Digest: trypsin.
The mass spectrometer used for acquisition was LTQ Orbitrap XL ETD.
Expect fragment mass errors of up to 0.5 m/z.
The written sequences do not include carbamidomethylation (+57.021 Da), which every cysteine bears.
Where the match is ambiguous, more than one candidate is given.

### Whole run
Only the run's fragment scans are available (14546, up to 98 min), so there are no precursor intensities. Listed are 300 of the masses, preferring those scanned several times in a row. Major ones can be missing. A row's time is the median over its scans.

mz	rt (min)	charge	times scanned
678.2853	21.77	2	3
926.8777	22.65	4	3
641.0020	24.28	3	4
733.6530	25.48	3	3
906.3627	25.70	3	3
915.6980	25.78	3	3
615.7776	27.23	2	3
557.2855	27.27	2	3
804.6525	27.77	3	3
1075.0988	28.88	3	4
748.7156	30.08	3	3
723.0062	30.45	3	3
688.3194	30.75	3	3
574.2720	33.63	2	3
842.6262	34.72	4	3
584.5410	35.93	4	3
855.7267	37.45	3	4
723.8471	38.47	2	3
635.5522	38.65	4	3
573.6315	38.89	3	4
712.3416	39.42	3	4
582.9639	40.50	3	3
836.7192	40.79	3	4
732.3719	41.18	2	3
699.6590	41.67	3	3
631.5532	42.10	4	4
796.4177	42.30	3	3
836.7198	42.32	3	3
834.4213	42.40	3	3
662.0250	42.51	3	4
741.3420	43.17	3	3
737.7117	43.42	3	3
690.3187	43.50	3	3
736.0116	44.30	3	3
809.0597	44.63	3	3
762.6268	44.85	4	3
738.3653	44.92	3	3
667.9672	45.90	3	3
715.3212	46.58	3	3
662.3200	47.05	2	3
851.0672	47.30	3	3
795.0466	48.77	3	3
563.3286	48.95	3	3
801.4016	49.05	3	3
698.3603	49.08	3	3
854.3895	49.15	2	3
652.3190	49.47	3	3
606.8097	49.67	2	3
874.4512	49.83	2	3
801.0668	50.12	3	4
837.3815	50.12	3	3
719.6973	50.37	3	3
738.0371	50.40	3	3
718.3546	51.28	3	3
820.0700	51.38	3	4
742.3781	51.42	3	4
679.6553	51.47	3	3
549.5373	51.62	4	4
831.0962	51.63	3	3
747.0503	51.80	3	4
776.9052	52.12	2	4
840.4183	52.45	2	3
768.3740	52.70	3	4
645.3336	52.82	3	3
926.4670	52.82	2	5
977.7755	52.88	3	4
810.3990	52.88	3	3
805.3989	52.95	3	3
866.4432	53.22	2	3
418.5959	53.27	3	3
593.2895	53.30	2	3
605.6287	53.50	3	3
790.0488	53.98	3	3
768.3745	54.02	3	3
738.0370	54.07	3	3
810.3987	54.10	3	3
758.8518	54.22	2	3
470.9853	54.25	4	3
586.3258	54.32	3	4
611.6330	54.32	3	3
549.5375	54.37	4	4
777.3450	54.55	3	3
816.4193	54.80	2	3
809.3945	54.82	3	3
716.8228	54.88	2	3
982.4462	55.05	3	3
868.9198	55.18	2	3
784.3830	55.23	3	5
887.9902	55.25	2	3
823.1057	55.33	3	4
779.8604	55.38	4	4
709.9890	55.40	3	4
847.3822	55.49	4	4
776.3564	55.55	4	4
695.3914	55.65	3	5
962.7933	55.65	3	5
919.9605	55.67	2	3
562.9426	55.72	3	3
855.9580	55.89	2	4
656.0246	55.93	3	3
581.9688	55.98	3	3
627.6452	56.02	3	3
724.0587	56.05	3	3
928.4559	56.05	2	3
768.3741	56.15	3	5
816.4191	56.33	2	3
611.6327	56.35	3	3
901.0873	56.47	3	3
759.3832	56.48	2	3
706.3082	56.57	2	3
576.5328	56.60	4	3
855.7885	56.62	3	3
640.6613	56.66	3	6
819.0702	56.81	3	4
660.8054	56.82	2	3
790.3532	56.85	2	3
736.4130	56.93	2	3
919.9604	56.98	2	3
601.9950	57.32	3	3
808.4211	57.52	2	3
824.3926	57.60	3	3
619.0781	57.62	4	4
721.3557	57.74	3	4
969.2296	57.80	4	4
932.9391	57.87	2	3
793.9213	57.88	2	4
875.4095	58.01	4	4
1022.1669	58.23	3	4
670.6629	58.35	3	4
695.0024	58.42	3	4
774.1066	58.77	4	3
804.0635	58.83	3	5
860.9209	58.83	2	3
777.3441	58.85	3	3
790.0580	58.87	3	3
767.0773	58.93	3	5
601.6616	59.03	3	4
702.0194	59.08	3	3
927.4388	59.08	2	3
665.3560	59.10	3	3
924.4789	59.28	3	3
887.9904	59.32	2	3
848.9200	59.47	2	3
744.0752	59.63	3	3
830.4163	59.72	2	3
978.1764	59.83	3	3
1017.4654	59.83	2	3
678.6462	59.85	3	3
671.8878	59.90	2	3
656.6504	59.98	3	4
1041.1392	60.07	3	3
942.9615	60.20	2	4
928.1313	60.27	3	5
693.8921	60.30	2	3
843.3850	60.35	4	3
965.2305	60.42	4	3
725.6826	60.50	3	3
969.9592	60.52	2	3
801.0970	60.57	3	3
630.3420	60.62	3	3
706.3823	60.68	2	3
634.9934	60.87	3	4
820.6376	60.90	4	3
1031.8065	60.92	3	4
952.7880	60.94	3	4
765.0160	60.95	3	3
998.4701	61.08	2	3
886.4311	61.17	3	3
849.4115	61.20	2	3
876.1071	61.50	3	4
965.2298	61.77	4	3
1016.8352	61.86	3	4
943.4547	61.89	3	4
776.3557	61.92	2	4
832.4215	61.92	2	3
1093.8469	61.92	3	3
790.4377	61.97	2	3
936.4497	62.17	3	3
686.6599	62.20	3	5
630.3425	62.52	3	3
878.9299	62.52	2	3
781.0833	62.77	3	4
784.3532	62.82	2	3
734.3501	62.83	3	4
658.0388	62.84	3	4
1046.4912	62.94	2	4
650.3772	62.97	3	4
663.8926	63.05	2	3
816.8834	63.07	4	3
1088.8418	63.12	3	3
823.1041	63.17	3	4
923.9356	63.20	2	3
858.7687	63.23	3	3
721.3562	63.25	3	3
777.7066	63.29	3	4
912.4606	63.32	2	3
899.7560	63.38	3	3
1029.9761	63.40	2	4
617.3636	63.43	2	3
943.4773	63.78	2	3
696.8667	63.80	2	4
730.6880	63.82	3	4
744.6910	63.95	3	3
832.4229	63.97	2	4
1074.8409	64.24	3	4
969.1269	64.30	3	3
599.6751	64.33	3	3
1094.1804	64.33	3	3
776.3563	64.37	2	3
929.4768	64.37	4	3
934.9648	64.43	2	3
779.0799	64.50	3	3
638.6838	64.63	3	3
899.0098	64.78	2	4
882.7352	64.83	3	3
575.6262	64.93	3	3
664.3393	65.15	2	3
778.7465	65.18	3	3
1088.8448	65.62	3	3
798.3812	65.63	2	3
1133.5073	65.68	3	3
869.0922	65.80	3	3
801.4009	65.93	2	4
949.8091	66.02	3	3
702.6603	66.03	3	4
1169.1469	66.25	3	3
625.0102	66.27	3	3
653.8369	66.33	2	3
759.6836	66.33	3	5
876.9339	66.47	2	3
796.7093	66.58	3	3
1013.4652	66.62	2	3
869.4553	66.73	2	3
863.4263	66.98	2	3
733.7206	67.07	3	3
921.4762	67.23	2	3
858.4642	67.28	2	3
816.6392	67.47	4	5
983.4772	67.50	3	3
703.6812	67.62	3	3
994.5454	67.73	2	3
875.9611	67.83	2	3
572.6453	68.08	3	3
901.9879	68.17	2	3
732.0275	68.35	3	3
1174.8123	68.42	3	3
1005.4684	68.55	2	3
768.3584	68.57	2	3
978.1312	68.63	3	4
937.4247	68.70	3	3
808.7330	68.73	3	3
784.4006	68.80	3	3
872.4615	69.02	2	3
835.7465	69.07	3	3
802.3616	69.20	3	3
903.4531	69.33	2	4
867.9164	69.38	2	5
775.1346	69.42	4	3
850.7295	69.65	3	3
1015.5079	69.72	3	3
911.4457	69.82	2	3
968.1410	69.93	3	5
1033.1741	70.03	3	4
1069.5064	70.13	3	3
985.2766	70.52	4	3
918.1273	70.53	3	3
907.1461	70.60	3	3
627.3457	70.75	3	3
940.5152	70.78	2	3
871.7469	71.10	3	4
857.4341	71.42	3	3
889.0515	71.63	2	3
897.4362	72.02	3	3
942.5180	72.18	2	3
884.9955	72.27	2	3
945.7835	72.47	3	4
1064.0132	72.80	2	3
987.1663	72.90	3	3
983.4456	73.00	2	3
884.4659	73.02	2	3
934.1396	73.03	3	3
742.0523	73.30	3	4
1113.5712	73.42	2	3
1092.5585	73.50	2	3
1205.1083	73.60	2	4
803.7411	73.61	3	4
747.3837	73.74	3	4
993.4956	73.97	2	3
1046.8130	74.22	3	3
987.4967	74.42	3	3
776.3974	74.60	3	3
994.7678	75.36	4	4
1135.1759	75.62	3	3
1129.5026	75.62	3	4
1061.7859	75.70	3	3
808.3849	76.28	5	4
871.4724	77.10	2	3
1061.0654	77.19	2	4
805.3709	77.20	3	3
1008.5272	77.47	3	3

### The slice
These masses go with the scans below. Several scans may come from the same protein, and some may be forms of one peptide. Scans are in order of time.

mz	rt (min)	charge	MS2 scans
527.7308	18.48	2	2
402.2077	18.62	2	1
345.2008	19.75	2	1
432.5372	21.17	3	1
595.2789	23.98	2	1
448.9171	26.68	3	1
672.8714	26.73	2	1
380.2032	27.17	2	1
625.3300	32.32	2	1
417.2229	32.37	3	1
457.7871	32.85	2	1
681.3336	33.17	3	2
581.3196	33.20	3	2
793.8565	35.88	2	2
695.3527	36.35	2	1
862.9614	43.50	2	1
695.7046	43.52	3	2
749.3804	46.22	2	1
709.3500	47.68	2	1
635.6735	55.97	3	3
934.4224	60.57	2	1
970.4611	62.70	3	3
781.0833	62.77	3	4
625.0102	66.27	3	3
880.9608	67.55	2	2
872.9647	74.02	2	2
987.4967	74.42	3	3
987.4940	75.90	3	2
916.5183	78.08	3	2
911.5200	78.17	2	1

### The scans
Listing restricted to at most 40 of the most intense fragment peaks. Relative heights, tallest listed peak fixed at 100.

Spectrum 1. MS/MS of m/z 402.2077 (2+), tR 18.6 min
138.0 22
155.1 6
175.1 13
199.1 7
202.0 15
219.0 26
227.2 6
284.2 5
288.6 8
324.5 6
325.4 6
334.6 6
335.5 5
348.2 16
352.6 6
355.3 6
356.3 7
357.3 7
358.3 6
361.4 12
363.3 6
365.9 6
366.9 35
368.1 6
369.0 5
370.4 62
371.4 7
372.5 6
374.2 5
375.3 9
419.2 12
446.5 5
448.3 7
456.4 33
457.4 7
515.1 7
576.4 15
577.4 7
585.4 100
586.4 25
Top candidate: AM[Oxidation]EAPIR - secure, 99%
Fragment annotation:
175.1	y1 +R
456.4	y4 +API
585.4	y5 +E
366.9	y6++ +M[Oxidation]
219.0	b2 +AM[Oxidation]
348.2	b3 +E
419.2	b4 +A
457.4	y4 isotope
586.4	y5 isotope

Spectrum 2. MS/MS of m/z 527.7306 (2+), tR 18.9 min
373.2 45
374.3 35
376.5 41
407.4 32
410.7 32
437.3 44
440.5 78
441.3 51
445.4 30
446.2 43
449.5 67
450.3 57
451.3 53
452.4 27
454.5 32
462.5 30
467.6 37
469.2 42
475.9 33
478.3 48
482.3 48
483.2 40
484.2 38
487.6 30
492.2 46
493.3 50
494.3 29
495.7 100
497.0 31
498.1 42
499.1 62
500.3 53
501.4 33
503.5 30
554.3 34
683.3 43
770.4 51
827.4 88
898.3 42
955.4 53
Top candidate: VGAGSEM[Oxidation]EMK - uncertain, 60%; VGAGSEMEM[Oxidation]K - uncertain, 40%
The site of the modification is ambiguous.
Fragment annotation, assuming the first:
554.3	y4
683.3	y5 +E
770.4	y6 +S
827.4	y7 +G
898.3	y8 +A
955.4	y9 +G
478.3	y9++

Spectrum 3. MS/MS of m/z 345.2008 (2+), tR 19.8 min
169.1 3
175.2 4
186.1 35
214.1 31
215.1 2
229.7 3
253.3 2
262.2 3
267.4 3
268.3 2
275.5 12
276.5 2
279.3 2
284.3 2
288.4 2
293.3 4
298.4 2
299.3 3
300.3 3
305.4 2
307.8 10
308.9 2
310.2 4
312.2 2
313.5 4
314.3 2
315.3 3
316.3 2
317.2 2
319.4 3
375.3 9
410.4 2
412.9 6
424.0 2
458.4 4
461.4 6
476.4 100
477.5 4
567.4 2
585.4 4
Top candidate: GVGTVTR - uncertain, 60%
Fragment annotation:
175.2	y1 +R
375.3	y3 +VT
476.4	y4 +T
214.1	b3 +GVG
315.3	b4 +T
458.4	y4-H2O
307.8	y6-H2O++
186.1	a3
477.5	y4 isotope

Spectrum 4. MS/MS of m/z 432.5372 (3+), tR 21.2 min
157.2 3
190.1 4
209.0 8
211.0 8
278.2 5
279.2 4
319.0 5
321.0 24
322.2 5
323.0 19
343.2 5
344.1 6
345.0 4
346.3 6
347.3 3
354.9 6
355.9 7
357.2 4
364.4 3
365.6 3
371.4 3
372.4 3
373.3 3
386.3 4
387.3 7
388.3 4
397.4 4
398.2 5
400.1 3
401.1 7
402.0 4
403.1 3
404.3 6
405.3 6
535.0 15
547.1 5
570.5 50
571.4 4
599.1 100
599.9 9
Top candidate: VGAGSEMEMKEK - secure, 99%
Fragment annotation:
404.3	y3 +KEK
535.0	y9++
570.5	y10++ +A
599.1	y11++ +G
157.2	b2 +VG
386.3	y3-H2O

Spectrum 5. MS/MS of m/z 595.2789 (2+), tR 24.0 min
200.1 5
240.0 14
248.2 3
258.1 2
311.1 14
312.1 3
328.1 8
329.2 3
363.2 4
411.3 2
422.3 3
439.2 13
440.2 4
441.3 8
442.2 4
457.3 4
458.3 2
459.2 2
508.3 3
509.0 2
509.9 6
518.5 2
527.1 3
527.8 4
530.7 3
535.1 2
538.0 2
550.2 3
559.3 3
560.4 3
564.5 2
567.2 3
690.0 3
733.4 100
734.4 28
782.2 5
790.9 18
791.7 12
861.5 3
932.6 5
Top candidate: EQAQPCLDTK - secure, 99%
Fragment annotation:
248.2	y2 +TK
363.2	y3 +D
733.4	y6 +PCL
861.5	y7 +Q
932.6	y8 +A
258.1	b2 +EQ
329.2	b3 +A
457.3	b4 +Q
240.0	b2-H2O
311.1	b3-H2O
439.2	b4-H2O
734.4	y6 isotope

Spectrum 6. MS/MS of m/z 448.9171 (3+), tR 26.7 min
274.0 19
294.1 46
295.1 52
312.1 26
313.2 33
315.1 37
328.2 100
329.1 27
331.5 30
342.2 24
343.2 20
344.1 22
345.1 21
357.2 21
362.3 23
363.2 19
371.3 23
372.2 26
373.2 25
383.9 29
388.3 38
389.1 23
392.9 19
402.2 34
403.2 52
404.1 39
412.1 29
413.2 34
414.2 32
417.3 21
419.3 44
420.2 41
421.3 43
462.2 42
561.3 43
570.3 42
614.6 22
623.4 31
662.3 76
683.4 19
Top candidate: VGKEGVITVEEGK - secure, 99%
Fragment annotation:
462.2	y4
561.3	y5 +V
662.3	y6 +T
388.3	y7++ +I
623.4	y12++
570.3	b6
683.4	b7 +I
342.2	b7++
392.9	b8++ +T
383.9	b8-H2O++

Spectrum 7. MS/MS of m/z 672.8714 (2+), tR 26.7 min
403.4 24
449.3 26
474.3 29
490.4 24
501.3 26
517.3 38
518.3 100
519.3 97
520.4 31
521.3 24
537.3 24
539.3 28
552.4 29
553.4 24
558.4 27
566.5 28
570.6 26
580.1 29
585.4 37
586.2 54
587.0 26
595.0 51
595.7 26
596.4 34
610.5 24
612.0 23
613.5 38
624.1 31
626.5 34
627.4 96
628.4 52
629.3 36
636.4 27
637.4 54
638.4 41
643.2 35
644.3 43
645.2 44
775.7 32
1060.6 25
Top candidate: VGKEGVITVEEGK - probable, 90%
Fragment annotation:
775.7	y7
1060.6	y10 +EGV
595.0	y11++ +K
570.6	b6
552.4	b6-H2O

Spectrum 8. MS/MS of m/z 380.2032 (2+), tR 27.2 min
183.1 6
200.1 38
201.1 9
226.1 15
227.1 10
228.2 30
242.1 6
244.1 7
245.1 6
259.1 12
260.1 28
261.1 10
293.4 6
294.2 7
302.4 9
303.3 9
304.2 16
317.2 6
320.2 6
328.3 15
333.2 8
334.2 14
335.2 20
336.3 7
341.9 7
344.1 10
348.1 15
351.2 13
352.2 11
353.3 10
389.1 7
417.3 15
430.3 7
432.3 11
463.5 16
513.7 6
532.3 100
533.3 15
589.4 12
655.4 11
Top candidate: AGDVIER - uncertain, 50%; GIGDIER - outside chance, 10%
More than one peptide fits the precursor and some of the fragments.
Fragment annotation, assuming the first:
304.2	y2 +ER
417.3	y3 +I
244.1	b3 +AGD
226.1	b3-H2O

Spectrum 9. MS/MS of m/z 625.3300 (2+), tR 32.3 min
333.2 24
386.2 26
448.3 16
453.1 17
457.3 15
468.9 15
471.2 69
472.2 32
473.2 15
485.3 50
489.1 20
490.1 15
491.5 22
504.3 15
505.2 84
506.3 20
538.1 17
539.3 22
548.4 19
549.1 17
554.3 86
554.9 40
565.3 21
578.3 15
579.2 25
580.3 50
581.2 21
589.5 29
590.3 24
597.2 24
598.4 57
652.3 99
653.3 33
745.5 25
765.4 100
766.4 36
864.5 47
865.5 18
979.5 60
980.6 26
Top candidate: AAKDVLFGDSAR - secure, 99%
Fragment annotation:
333.2	y3 +SAR
448.3	y4 +D
505.2	y5 +G
652.3	y6 +F
765.4	y7 +L
864.5	y8 +V
979.5	y9 +D
554.3	y10++ +K
386.2	b4
485.3	b5 +V
598.4	b6 +L
745.5	b7 +F
457.3	a5
506.3	y5 isotope
653.3	y6 isotope
766.4	y7 isotope
865.5	y8 isotope
980.6	y9 isotope

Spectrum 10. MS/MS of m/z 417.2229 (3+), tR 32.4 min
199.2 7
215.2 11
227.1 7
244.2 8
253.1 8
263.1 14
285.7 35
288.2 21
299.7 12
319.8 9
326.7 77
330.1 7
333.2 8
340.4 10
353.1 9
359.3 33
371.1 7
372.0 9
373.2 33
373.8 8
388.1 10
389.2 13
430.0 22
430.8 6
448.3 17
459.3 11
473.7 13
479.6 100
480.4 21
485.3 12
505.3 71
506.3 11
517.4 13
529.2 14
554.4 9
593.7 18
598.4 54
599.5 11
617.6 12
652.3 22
The same neutral mass as scan 9, at another charge and at about the same time. Recurring here: that scan's b5, b6, y3, y4, y5, y6 and y10++.
Top candidate: AAKDVLFGDSAR - secure, 99%
Fragment annotation:
333.2	y3 +SAR
448.3	y4 +D
505.3	y5 +G
652.3	y6 +F
326.7	y6++
554.4	y10++
485.3	b5
598.4	b6 +L
299.7	b6++
373.2	b7++ +F
459.3	b9++ +GD
253.1	y5++ or b3-H2O
506.3	y5 isotope
599.5	b6 isotope

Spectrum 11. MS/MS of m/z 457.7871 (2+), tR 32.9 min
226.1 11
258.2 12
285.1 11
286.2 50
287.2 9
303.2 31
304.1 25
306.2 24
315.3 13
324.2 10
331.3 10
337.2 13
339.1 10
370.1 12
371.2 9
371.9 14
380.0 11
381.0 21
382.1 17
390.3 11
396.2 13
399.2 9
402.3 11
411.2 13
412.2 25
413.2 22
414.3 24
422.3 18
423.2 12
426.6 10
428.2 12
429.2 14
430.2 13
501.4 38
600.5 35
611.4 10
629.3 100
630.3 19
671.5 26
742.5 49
Top candidate: ATAAVVAAIK - secure, 99%
Fragment annotation:
331.3	y3 +AIK
402.3	y4 +A
501.4	y5 +V
600.5	y6 +V
671.5	y7 +A
742.5	y8 +A
371.9	y8++
315.3	b4
414.3	b5 +V
226.1	b3-H2O
396.2	b5-H2O

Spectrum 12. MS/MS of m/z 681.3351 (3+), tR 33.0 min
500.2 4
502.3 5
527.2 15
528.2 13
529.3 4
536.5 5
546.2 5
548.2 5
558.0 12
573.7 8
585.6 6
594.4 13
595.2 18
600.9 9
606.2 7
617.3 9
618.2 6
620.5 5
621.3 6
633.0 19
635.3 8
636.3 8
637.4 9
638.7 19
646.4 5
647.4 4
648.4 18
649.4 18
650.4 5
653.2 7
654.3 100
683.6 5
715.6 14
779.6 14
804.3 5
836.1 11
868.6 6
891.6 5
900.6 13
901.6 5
Top candidate: EIELKDKFENM[Oxidation]GAQM[Oxidation]VK - probable, 90%
Fragment annotation:
649.4	y6
715.6	y12++
779.6	y13++ +K
836.1	y14++ +L
900.6	y15++ +E
600.9	y15+++
638.7	y16+++ +I
558.0	b9-H2O++ or y14+++
650.4	y6 isotope

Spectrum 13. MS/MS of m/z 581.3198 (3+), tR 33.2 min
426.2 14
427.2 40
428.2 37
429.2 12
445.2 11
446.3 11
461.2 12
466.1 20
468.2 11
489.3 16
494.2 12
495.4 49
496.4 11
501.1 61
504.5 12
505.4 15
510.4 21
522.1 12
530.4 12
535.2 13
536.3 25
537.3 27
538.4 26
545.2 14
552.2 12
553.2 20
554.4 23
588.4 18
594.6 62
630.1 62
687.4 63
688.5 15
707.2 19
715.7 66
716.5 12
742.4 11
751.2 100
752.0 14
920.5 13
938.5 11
Top candidate: QIAGNAGAEGSVVVDKVK - secure, 99%
Fragment annotation:
489.3	y4
588.4	y5 +V
687.4	y6 +V
466.1	y9++ +GSV
530.4	y10++ +E
594.6	y12++ +GA
630.1	y13++ +A
715.7	y15++ +GN
751.2	y16++ +A
501.1	y16+++
537.3	b6-H2O
688.5	y6 isotope

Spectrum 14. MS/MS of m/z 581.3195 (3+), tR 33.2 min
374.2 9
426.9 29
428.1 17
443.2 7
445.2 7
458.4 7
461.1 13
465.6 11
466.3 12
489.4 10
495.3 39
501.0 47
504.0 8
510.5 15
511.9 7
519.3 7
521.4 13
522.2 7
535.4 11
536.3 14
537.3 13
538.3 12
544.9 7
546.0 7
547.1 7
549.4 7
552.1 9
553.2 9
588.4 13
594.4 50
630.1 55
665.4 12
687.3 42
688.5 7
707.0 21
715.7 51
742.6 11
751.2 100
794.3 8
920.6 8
The same precursor as scan 13 and at about the same time. Shared peaks include scan 13's y5, y6, y9++, y12++, y13++, y15++, y16++ and y16+++.
Top candidate: QIAGNAGAEGSVVVDKVK - secure, 99%
Fragment annotation:
374.2	y3 +KVK
489.4	y4 +D
588.4	y5 +V
687.3	y6 +V
465.6	y9++ +GSV
594.4	y12++ +GAE
630.1	y13++ +A
458.4	y14+++ +N
715.7	y15++ +G
751.2	y16++ +A
501.0	y16+++
521.4	y10-H2O++
665.4	b8-H2O
794.3	b9-H2O
519.3	b12-H2O++
688.5	y6 isotope

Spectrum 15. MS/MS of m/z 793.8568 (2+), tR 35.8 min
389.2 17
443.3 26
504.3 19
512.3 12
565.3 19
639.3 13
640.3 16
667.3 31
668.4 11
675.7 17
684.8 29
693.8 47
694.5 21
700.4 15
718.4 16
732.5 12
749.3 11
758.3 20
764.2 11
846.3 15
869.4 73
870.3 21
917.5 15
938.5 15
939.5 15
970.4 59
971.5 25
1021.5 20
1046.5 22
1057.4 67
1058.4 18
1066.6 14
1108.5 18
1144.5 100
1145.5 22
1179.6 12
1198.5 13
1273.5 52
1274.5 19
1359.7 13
Top candidate: AEIESSTSDYDIEK - secure, 99%
Fragment annotation:
389.2	y3 +IEK
504.3	y4 +D
667.3	y5 +Y
869.4	y7 +SD
970.4	y8 +T
1057.4	y9 +S
1144.5	y10 +S
1273.5	y11 +E
693.8	y12++ +I
758.3	y13++ +E
443.3	b4
718.4	b7 +SST
1198.5	b11
684.8	y12-H2O++
512.3	b5-H2O
700.4	b7-H2O
668.4	y5 isotope
870.3	y7 isotope
971.5	y8 isotope
1058.4	y9 isotope
1145.5	y10 isotope
1274.5	y11 isotope

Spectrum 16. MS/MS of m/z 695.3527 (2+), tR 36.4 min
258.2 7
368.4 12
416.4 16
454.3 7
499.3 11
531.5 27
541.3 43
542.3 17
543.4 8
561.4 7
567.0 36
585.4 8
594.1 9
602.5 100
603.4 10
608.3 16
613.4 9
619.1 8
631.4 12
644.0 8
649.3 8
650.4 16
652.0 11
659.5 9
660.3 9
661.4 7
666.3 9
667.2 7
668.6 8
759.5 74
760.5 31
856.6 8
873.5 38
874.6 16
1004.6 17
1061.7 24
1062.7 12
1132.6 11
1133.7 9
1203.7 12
Top candidate: SVAAGMNPMDLKR - secure, 99%
Fragment annotation:
416.4	y3 +LKR
531.5	y4 +D
759.5	y6 +PM
873.5	y7 +N
1004.6	y8 +M
1061.7	y9 +G
1132.6	y10 +A
567.0	y10++
1203.7	y11 +A
602.5	y11++
652.0	y12++ +V
258.2	b3 +SVA
631.4	b7
856.6	y7-NH3
368.4	b5-H2O
499.3	b6-H2O
613.4	b7-H2O
760.5	y6 isotope
874.6	y7 isotope
1062.7	y9 isotope
1133.7	y10 isotope

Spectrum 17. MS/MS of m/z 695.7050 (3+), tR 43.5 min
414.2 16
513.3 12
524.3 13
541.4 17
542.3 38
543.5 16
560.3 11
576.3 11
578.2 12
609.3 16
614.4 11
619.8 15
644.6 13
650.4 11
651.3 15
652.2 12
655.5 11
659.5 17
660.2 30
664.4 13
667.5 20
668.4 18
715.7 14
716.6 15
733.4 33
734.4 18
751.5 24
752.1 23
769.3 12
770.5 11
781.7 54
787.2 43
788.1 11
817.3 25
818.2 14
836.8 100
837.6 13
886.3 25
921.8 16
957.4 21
Top candidate: ATAAVVAAIKEQAQPCLDTK - probable, 90%
Fragment annotation:
733.4	y6
659.5	y11++
751.5	y13++ +AI
787.2	y14++ +A
836.8	y15++ +V
886.3	y16++ +V
921.8	y17++ +A
957.4	y18++ +A
414.2	b5
655.5	b8 +VAA
513.3	b6 or b11++
734.4	y6 isotope

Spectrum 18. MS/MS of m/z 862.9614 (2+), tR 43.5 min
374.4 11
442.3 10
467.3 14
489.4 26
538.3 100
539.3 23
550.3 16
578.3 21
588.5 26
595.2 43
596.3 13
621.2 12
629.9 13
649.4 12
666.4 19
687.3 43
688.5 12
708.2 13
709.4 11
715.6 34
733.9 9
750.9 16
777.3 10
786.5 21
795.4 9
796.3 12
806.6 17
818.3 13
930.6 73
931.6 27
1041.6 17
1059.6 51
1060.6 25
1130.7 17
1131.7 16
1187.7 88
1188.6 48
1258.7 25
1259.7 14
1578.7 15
Compared with scan 14, this peptide measures about 17.03 Da lighter. Recurring here: that scan's y3, y4, y5, y13++, y15++ and y16++.
Top candidate: [Gln->pyro-Glu]-QIAGNAGAEGSVVVDKVK - secure, 99%
Fragment annotation:
374.4	y3 +KVK
489.4	y4 +D
588.5	y5 +V
786.5	y7 +VV
930.6	y9 +GS
1059.6	y10 +E
1130.7	y11 +A
1187.7	y12 +G
1258.7	y13 +A
629.9	y13++
715.6	y15++ +GN
750.9	y16++ +A
467.3	b5
538.3	b6 +A
595.2	b7 +G
666.4	b8 +A
795.4	b9 +E
1578.7	b17
1041.6	y10-H2O
578.3	b7-NH3
649.4	b8-NH3
777.3	b9-H2O
687.3	y6 or y14++
539.3	b6 isotope
596.3	b7 isotope
931.6	y9 isotope
1060.6	y10 isotope
1188.6	y12 isotope
1259.7	y13 isotope

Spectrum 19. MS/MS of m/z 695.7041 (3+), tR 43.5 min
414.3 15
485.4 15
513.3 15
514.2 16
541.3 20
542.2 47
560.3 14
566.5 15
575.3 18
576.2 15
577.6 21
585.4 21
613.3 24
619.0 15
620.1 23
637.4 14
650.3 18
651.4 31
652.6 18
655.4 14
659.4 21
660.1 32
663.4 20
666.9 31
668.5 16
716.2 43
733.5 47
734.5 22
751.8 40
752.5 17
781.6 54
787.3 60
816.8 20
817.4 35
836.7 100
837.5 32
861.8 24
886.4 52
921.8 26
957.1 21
Same precursor as scan 17 and at about the same time. Recurring here: that scan's y6, y11++, y13++, y14++, y15++, y16++, y17++ and y18++.
Top candidate: ATAAVVAAIKEQAQPCLDTK - secure, 99%
Fragment annotation:
733.5	y6
659.4	y11++
716.2	y12++ +I
751.8	y13++ +A
787.3	y14++ +A
836.7	y15++ +V
886.4	y16++ +V
921.8	y17++ +A
957.1	y18++ +A
414.3	b5
655.4	b8 +VAA
577.6	b12++
613.3	b13++ +A
637.4	b8-H2O
513.3	b6 or b11++
734.5	y6 isotope

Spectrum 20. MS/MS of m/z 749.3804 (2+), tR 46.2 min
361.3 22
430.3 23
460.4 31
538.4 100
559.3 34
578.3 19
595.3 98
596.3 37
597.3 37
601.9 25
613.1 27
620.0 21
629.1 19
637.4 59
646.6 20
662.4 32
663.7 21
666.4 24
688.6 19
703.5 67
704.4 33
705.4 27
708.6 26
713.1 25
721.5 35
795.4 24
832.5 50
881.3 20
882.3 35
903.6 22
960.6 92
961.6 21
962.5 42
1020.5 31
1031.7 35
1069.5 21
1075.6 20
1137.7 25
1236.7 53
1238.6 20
Compared with scan 18, the neutral mass is about 227.16 Da lighter. Recurring here: that scan's b6, b7, b8 and b9. Moved by the same mass: scan 18's y5 to 361.3 (y3 here), y7 to 559.3 (y5 here), y9 to 703.5 (y7 here), y10 to 832.5 (y8 here), y11 to 903.6 (y9 here).
Top candidate: [Gln->pyro-Glu]-QIAGNAGAEGSVVVDK - secure, 99%
Fragment annotation:
361.3	y3 +VDK
460.4	y4 +V
559.3	y5 +V
646.6	y6 +S
703.5	y7 +G
832.5	y8 +E
903.6	y9 +A
960.6	y10 +G
1031.7	y11 +A
601.9	y13++ +GN
637.4	y14++ +A
538.4	b6
595.3	b7 +G
666.4	b8 +A
795.4	b9 +E
1137.7	b13
1236.7	b14 +V
578.3	b7-NH3
596.3	b7 isotope
704.4	y7 isotope
961.6	y10 isotope

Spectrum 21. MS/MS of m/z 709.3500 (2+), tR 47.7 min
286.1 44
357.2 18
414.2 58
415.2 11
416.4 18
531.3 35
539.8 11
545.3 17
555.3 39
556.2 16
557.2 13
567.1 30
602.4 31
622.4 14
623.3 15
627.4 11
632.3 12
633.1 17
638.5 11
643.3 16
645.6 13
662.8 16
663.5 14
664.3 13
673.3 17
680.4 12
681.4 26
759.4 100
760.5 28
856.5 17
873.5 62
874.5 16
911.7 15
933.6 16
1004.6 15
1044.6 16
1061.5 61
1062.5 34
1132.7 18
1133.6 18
Compared with scan 16, the neutral mass is about 27.99 Da heavier. Shared peaks include scan 16's y4, y6, y7, y8, y9, y10, y10++ and y11++. Moved by the same mass: that scan's b3 to 286.1.
Top candidate: [Formyl]-SVAAGMNPMDLKR - probable, 90%
Fragment annotation:
416.4	y3 +LKR
531.3	y4 +D
759.4	y6 +PM
873.5	y7 +N
1004.6	y8 +M
1061.5	y9 +G
1132.7	y10 +A
567.1	y10++
602.4	y11++ +A
286.1	b3 +[Formyl]-SVA
357.2	b4 +A
414.2	b5 +G
545.3	b6 +M
622.4	b12++
415.2	b5 isotope
760.5	y6 isotope
874.5	y7 isotope
1062.5	y9 isotope

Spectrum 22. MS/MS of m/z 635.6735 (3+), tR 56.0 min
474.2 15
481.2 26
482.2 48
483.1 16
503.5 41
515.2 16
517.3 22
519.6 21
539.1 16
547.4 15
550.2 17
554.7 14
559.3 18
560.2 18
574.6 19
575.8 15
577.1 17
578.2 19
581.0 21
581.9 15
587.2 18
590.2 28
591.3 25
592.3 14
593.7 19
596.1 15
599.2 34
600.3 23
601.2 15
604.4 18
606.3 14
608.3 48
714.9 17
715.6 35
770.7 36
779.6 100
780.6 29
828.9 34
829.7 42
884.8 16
Top candidate: M[Oxidation]TVEM[Oxidation]ENPLILLVDKK - probable, 90%
Fragment annotation:
715.6	y6
577.1	y10++
714.9	y12++ +M[Oxidation]E
779.6	y13++ +E
828.9	y14++ +V
606.3	b5-H2O

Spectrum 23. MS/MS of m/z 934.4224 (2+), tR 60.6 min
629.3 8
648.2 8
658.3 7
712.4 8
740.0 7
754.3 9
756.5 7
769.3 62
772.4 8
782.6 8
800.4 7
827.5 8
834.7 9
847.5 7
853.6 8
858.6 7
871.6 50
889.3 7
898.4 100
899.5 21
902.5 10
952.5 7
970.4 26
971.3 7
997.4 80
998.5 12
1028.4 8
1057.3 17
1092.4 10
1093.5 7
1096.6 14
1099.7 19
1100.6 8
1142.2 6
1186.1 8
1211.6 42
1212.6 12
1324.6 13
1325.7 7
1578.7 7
Top candidate: GLEDELDVVEGM[Oxidation]QFDR - secure, 99%
Fragment annotation:
712.4	y5
769.3	y6 +G
898.4	y7 +E
997.4	y8 +V
1096.6	y9 +V
1211.6	y10 +D
1324.6	y11 +L
772.4	b7
871.6	b8 +V
970.4	b9 +V
1099.7	b10 +E
1578.7	b14
754.3	b7-H2O
853.6	b8-H2O
952.5	b9-H2O
629.3	a6
899.5	y7 isotope
971.3	b9 isotope
998.5	y8 isotope
1100.6	b10 isotope
1212.6	y10 isotope
1325.7	y11 isotope

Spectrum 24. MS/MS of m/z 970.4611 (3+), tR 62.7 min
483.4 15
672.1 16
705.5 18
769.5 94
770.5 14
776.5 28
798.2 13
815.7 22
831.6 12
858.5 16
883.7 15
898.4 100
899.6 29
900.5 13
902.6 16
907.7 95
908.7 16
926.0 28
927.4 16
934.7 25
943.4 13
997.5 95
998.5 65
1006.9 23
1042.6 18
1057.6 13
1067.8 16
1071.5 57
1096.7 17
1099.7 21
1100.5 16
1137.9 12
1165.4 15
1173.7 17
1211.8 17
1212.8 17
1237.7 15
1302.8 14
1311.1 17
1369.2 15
Against scan 23, the neutral mass is about 1041.53 Da heavier. Recurring here: scan 23's y6, y7, y8, y9 and y10.
Top candidate: EGVITVEEGKGLEDELDVVEGM[Oxidation]QFDR - probable, 90%
Fragment annotation:
769.5	y6
898.4	y7 +E
997.5	y8 +V
1096.7	y9 +V
1211.8	y10 +D
934.7	y16++
1042.6	b10
907.7	b17++
1006.9	b19++ +VV
1071.5	b20++ +E
1099.7	b11 or b21++
770.5	y6 isotope
899.6	y7 isotope
998.5	y8 isotope

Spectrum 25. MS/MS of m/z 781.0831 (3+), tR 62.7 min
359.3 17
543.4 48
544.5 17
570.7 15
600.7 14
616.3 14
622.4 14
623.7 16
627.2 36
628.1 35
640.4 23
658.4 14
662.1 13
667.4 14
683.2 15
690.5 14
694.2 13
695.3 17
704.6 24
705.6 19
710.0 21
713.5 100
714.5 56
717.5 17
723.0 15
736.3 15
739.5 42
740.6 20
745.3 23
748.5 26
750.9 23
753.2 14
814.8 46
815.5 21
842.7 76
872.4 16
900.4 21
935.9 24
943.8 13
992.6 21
Top candidate: ALSSVTVVGDNEDQNVGIALALR - uncertain, 60%
Fragment annotation:
543.4	y5
713.5	y7 +GI
842.7	y16++
658.4	b7
814.8	b16++
640.4	b7-H2O
739.5	b8-H2O
359.3	y3 or b4
544.5	y5 isotope
714.5	y7 isotope
740.6	b8-H2O isotope

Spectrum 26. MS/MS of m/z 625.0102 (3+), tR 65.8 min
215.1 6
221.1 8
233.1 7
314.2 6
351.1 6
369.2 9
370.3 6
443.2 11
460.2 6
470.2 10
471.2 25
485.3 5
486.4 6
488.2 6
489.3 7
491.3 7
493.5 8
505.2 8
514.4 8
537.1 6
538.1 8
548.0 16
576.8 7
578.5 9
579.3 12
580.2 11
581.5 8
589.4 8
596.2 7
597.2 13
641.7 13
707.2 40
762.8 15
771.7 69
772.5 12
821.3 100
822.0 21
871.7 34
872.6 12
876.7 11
Top candidate: MTVEMENPLILLVDKK - secure, 99%
Fragment annotation:
489.3	y4
576.8	y10++
641.7	y11++ +E
707.2	y12++ +M
771.7	y13++ +E
821.3	y14++ +V
548.0	y14+++
871.7	y15++ +T
233.1	b2 +MT
215.1	b2-H2O
314.2	b3-H2O
443.2	b4-H2O
514.4	b9-H2O++
471.2	y8++ or y4-H2O

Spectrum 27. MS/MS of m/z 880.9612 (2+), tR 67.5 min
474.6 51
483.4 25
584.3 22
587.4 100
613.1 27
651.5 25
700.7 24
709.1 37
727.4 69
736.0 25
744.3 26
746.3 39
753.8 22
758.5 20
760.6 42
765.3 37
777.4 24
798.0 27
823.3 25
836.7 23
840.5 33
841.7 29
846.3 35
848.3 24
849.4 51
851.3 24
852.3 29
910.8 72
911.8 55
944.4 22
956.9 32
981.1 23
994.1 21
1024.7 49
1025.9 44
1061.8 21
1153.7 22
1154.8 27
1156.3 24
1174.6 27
Top candidate: MTVEM[Oxidation]ENPLILLVDK - favoured, 75%; M[Oxidation]TVEMENPLILLVDK - outside chance, 25%
The site of the modification is ambiguous.
Fragment annotation, assuming the first:
587.4	y5
910.8	y8 +PLI
1024.7	y9 +N
1153.7	y10 +E
851.3	b7
1174.6	b10 +PLI
823.3	a7

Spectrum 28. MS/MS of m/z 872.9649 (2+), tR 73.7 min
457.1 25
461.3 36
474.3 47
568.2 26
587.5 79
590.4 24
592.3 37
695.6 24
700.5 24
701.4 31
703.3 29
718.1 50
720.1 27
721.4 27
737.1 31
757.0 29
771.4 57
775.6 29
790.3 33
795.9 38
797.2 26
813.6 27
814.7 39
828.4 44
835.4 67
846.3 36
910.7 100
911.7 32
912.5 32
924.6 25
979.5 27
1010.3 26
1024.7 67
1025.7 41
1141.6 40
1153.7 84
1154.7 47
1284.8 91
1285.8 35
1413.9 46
Top candidate: MTVEMENPLILLVDK - secure, 99%
Fragment annotation:
474.3	y4
587.5	y5 +L
700.5	y6 +I
813.6	y7 +L
910.7	y8 +P
1024.7	y9 +N
1153.7	y10 +E
1284.8	y11 +M
1413.9	y12 +E
757.0	y13++ +V
461.3	b4
592.3	b5 +M
721.4	b6 +E
835.4	b7 +N
703.3	b6-H2O
911.7	y8 isotope
1025.7	y9 isotope
1154.7	y10 isotope
1285.8	y11 isotope

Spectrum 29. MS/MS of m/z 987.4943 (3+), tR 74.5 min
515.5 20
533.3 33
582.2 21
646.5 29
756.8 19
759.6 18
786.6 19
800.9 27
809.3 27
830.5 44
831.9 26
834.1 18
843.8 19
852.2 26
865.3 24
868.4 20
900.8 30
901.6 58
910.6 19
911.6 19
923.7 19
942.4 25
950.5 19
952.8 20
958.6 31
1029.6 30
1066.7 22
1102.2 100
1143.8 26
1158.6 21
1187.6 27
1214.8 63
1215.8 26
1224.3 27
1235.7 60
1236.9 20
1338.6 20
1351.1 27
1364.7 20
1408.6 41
Top candidate: EVASQAN[Deamidated]DQAGDGTTTATVLAQAIISEGLK - uncertain, 50%; EVASQ[Deamidated]ANDQAGDGTTTATVLAQAIISEGLK - outside chance, 10%; EVASQANDQ[Deamidated]AGDGTTTATVLAQAIISEGLK - outside chance, 5%
The site of the modification is ambiguous.
Fragment annotation, assuming the first:
533.3	y5
646.5	y6 +I
759.6	y7 +I
830.5	y8 +A
958.6	y9 +Q
1029.6	y10 +A
1187.6	b12
1214.8	b25++
1351.1	b28++ +SEG
800.9	b17-H2O++
515.5	y10++ or b5

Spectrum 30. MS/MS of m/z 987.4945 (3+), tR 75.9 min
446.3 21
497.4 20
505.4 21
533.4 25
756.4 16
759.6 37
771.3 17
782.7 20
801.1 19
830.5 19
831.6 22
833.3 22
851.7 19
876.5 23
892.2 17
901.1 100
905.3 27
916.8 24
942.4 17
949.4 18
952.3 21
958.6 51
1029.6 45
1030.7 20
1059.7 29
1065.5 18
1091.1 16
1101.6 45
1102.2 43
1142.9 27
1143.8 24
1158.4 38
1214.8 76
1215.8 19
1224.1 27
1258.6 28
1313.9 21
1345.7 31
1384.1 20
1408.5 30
Top candidate: EVASQAN[Deamidated]DQAGDGTTTATVLAQAIISEGLK - uncertain, 60%; EVASQANDQ[Deamidated]AGDGTTTATVLAQAIISEGLK - outside chance, 5%
The site of the modification is ambiguous.
Fragment annotation, assuming the first:
446.3	y4
533.4	y5 +S
759.6	y7 +II
830.5	y8 +A
958.6	y9 +Q
1029.6	y10 +A
1142.9	y11 +L
1345.7	b14
1101.6	b23++
1158.4	b24++ +I
1214.8	b25++ +I
1258.6	b26++ +S
497.4	b5-H2O
801.1	b17-H2O++
851.7	b18-H2O++
901.1	b19-H2O++
1313.9	b27-H2O++
1030.7	y10 isotope
1143.8	y11 isotope

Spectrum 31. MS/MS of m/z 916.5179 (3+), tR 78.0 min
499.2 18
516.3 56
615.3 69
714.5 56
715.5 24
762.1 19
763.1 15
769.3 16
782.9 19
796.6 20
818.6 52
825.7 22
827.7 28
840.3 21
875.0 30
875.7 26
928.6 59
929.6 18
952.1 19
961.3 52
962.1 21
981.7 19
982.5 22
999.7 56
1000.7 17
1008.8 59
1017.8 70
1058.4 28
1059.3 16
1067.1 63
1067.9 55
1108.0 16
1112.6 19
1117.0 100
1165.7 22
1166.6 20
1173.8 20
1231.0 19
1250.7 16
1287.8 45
Top candidate: SGRPLLIVAEDVEGQALATLVVNNLR - probable, 90%
Fragment annotation:
516.3	y4
615.3	y5 +V
714.5	y6 +V
827.7	y7 +L
928.6	y8 +T
999.7	y9 +A
1112.6	y10 +L
1250.7	b12
782.9	b15++ +EGQ
818.6	b16++ +A
875.0	b17++ +L
961.3	b19++ +AT
1017.8	b20++ +L
1067.1	b21++ +V
1117.0	b22++ +V
1173.8	b23++ +N
1231.0	b24++ +N
981.7	y9-H2O
982.5	y9-NH3
952.1	b19-H2O++
1058.4	b21-H2O++
715.5	y6 isotope
929.6	y8 isotope
1000.7	y9 isotope

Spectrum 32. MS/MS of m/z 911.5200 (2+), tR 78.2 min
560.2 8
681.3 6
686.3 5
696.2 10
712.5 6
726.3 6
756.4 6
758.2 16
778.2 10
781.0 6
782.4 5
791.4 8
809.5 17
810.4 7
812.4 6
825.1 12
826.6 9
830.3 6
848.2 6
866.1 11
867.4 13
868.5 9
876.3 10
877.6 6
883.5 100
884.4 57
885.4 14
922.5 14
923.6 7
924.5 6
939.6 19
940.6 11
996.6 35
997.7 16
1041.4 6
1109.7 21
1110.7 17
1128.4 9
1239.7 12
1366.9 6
Top candidate: IDNLQELLPILENVAK - probable, 90%
Fragment annotation:
560.2	y5
883.5	y8 +PIL
996.6	y9 +L
1109.7	y10 +L
1366.9	y12 +QE
826.6	b7
939.6	b8 +L
696.2	b6-NH3
809.5	b7-NH3
922.5	b8-NH3
810.4	b7-NH3 isotope
884.4	y8 isotope
923.6	b8-NH3 isotope
940.6	b8 isotope
997.7	y9 isotope
1110.7	y10 isotope

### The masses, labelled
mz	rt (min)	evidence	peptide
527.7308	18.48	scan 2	VGAGSEM[Oxidation]EMK (site uncertain)
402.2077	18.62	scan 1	AM[Oxidation]EAPIR
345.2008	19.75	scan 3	GVGTVTR (uncertain)
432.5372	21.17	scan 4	VGAGSEMEMKEK
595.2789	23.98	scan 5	EQAQPCLDTK
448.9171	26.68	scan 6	VGKEGVITVEEGK
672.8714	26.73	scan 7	VGKEGVITVEEGK
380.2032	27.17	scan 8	AGDVIER (uncertain)
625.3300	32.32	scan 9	AAKDVLFGDSAR
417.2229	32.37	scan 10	AAKDVLFGDSAR
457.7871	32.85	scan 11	ATAAVVAAIK
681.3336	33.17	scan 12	EIELKDKFENM[Oxidation]GAQM[Oxidation]VK
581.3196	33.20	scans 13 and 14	QIAGNAGAEGSVVVDKVK
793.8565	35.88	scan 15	AEIESSTSDYDIEK
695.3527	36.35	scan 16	SVAAGMNPMDLKR
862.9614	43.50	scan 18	[Gln->pyro-Glu]-QIAGNAGAEGSVVVDKVK
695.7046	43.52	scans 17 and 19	ATAAVVAAIKEQAQPCLDTK
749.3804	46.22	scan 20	[Gln->pyro-Glu]-QIAGNAGAEGSVVVDK
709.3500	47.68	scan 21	[Formyl]-SVAAGMNPMDLKR
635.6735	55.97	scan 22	M[Oxidation]TVEM[Oxidation]ENPLILLVDKK
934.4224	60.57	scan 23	GLEDELDVVEGM[Oxidation]QFDR
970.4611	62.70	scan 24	EGVITVEEGKGLEDELDVVEGM[Oxidation]QFDR
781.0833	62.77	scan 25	ALSSVTVVGDNEDQNVGIALALR (uncertain)
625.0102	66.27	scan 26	MTVEMENPLILLVDKK
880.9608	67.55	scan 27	MTVEM[Oxidation]ENPLILLVDK (site uncertain)
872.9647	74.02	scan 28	MTVEMENPLILLVDK
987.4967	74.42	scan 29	EVASQAN[Deamidated]DQAGDGTTTATVLAQAIISEGLK (uncertain)
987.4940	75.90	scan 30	EVASQAN[Deamidated]DQAGDGTTTATVLAQAIISEGLK (uncertain)
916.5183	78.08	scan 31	SGRPLLIVAEDVEGQALATLVVNNLR
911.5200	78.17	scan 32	IDNLQELLPILENVAK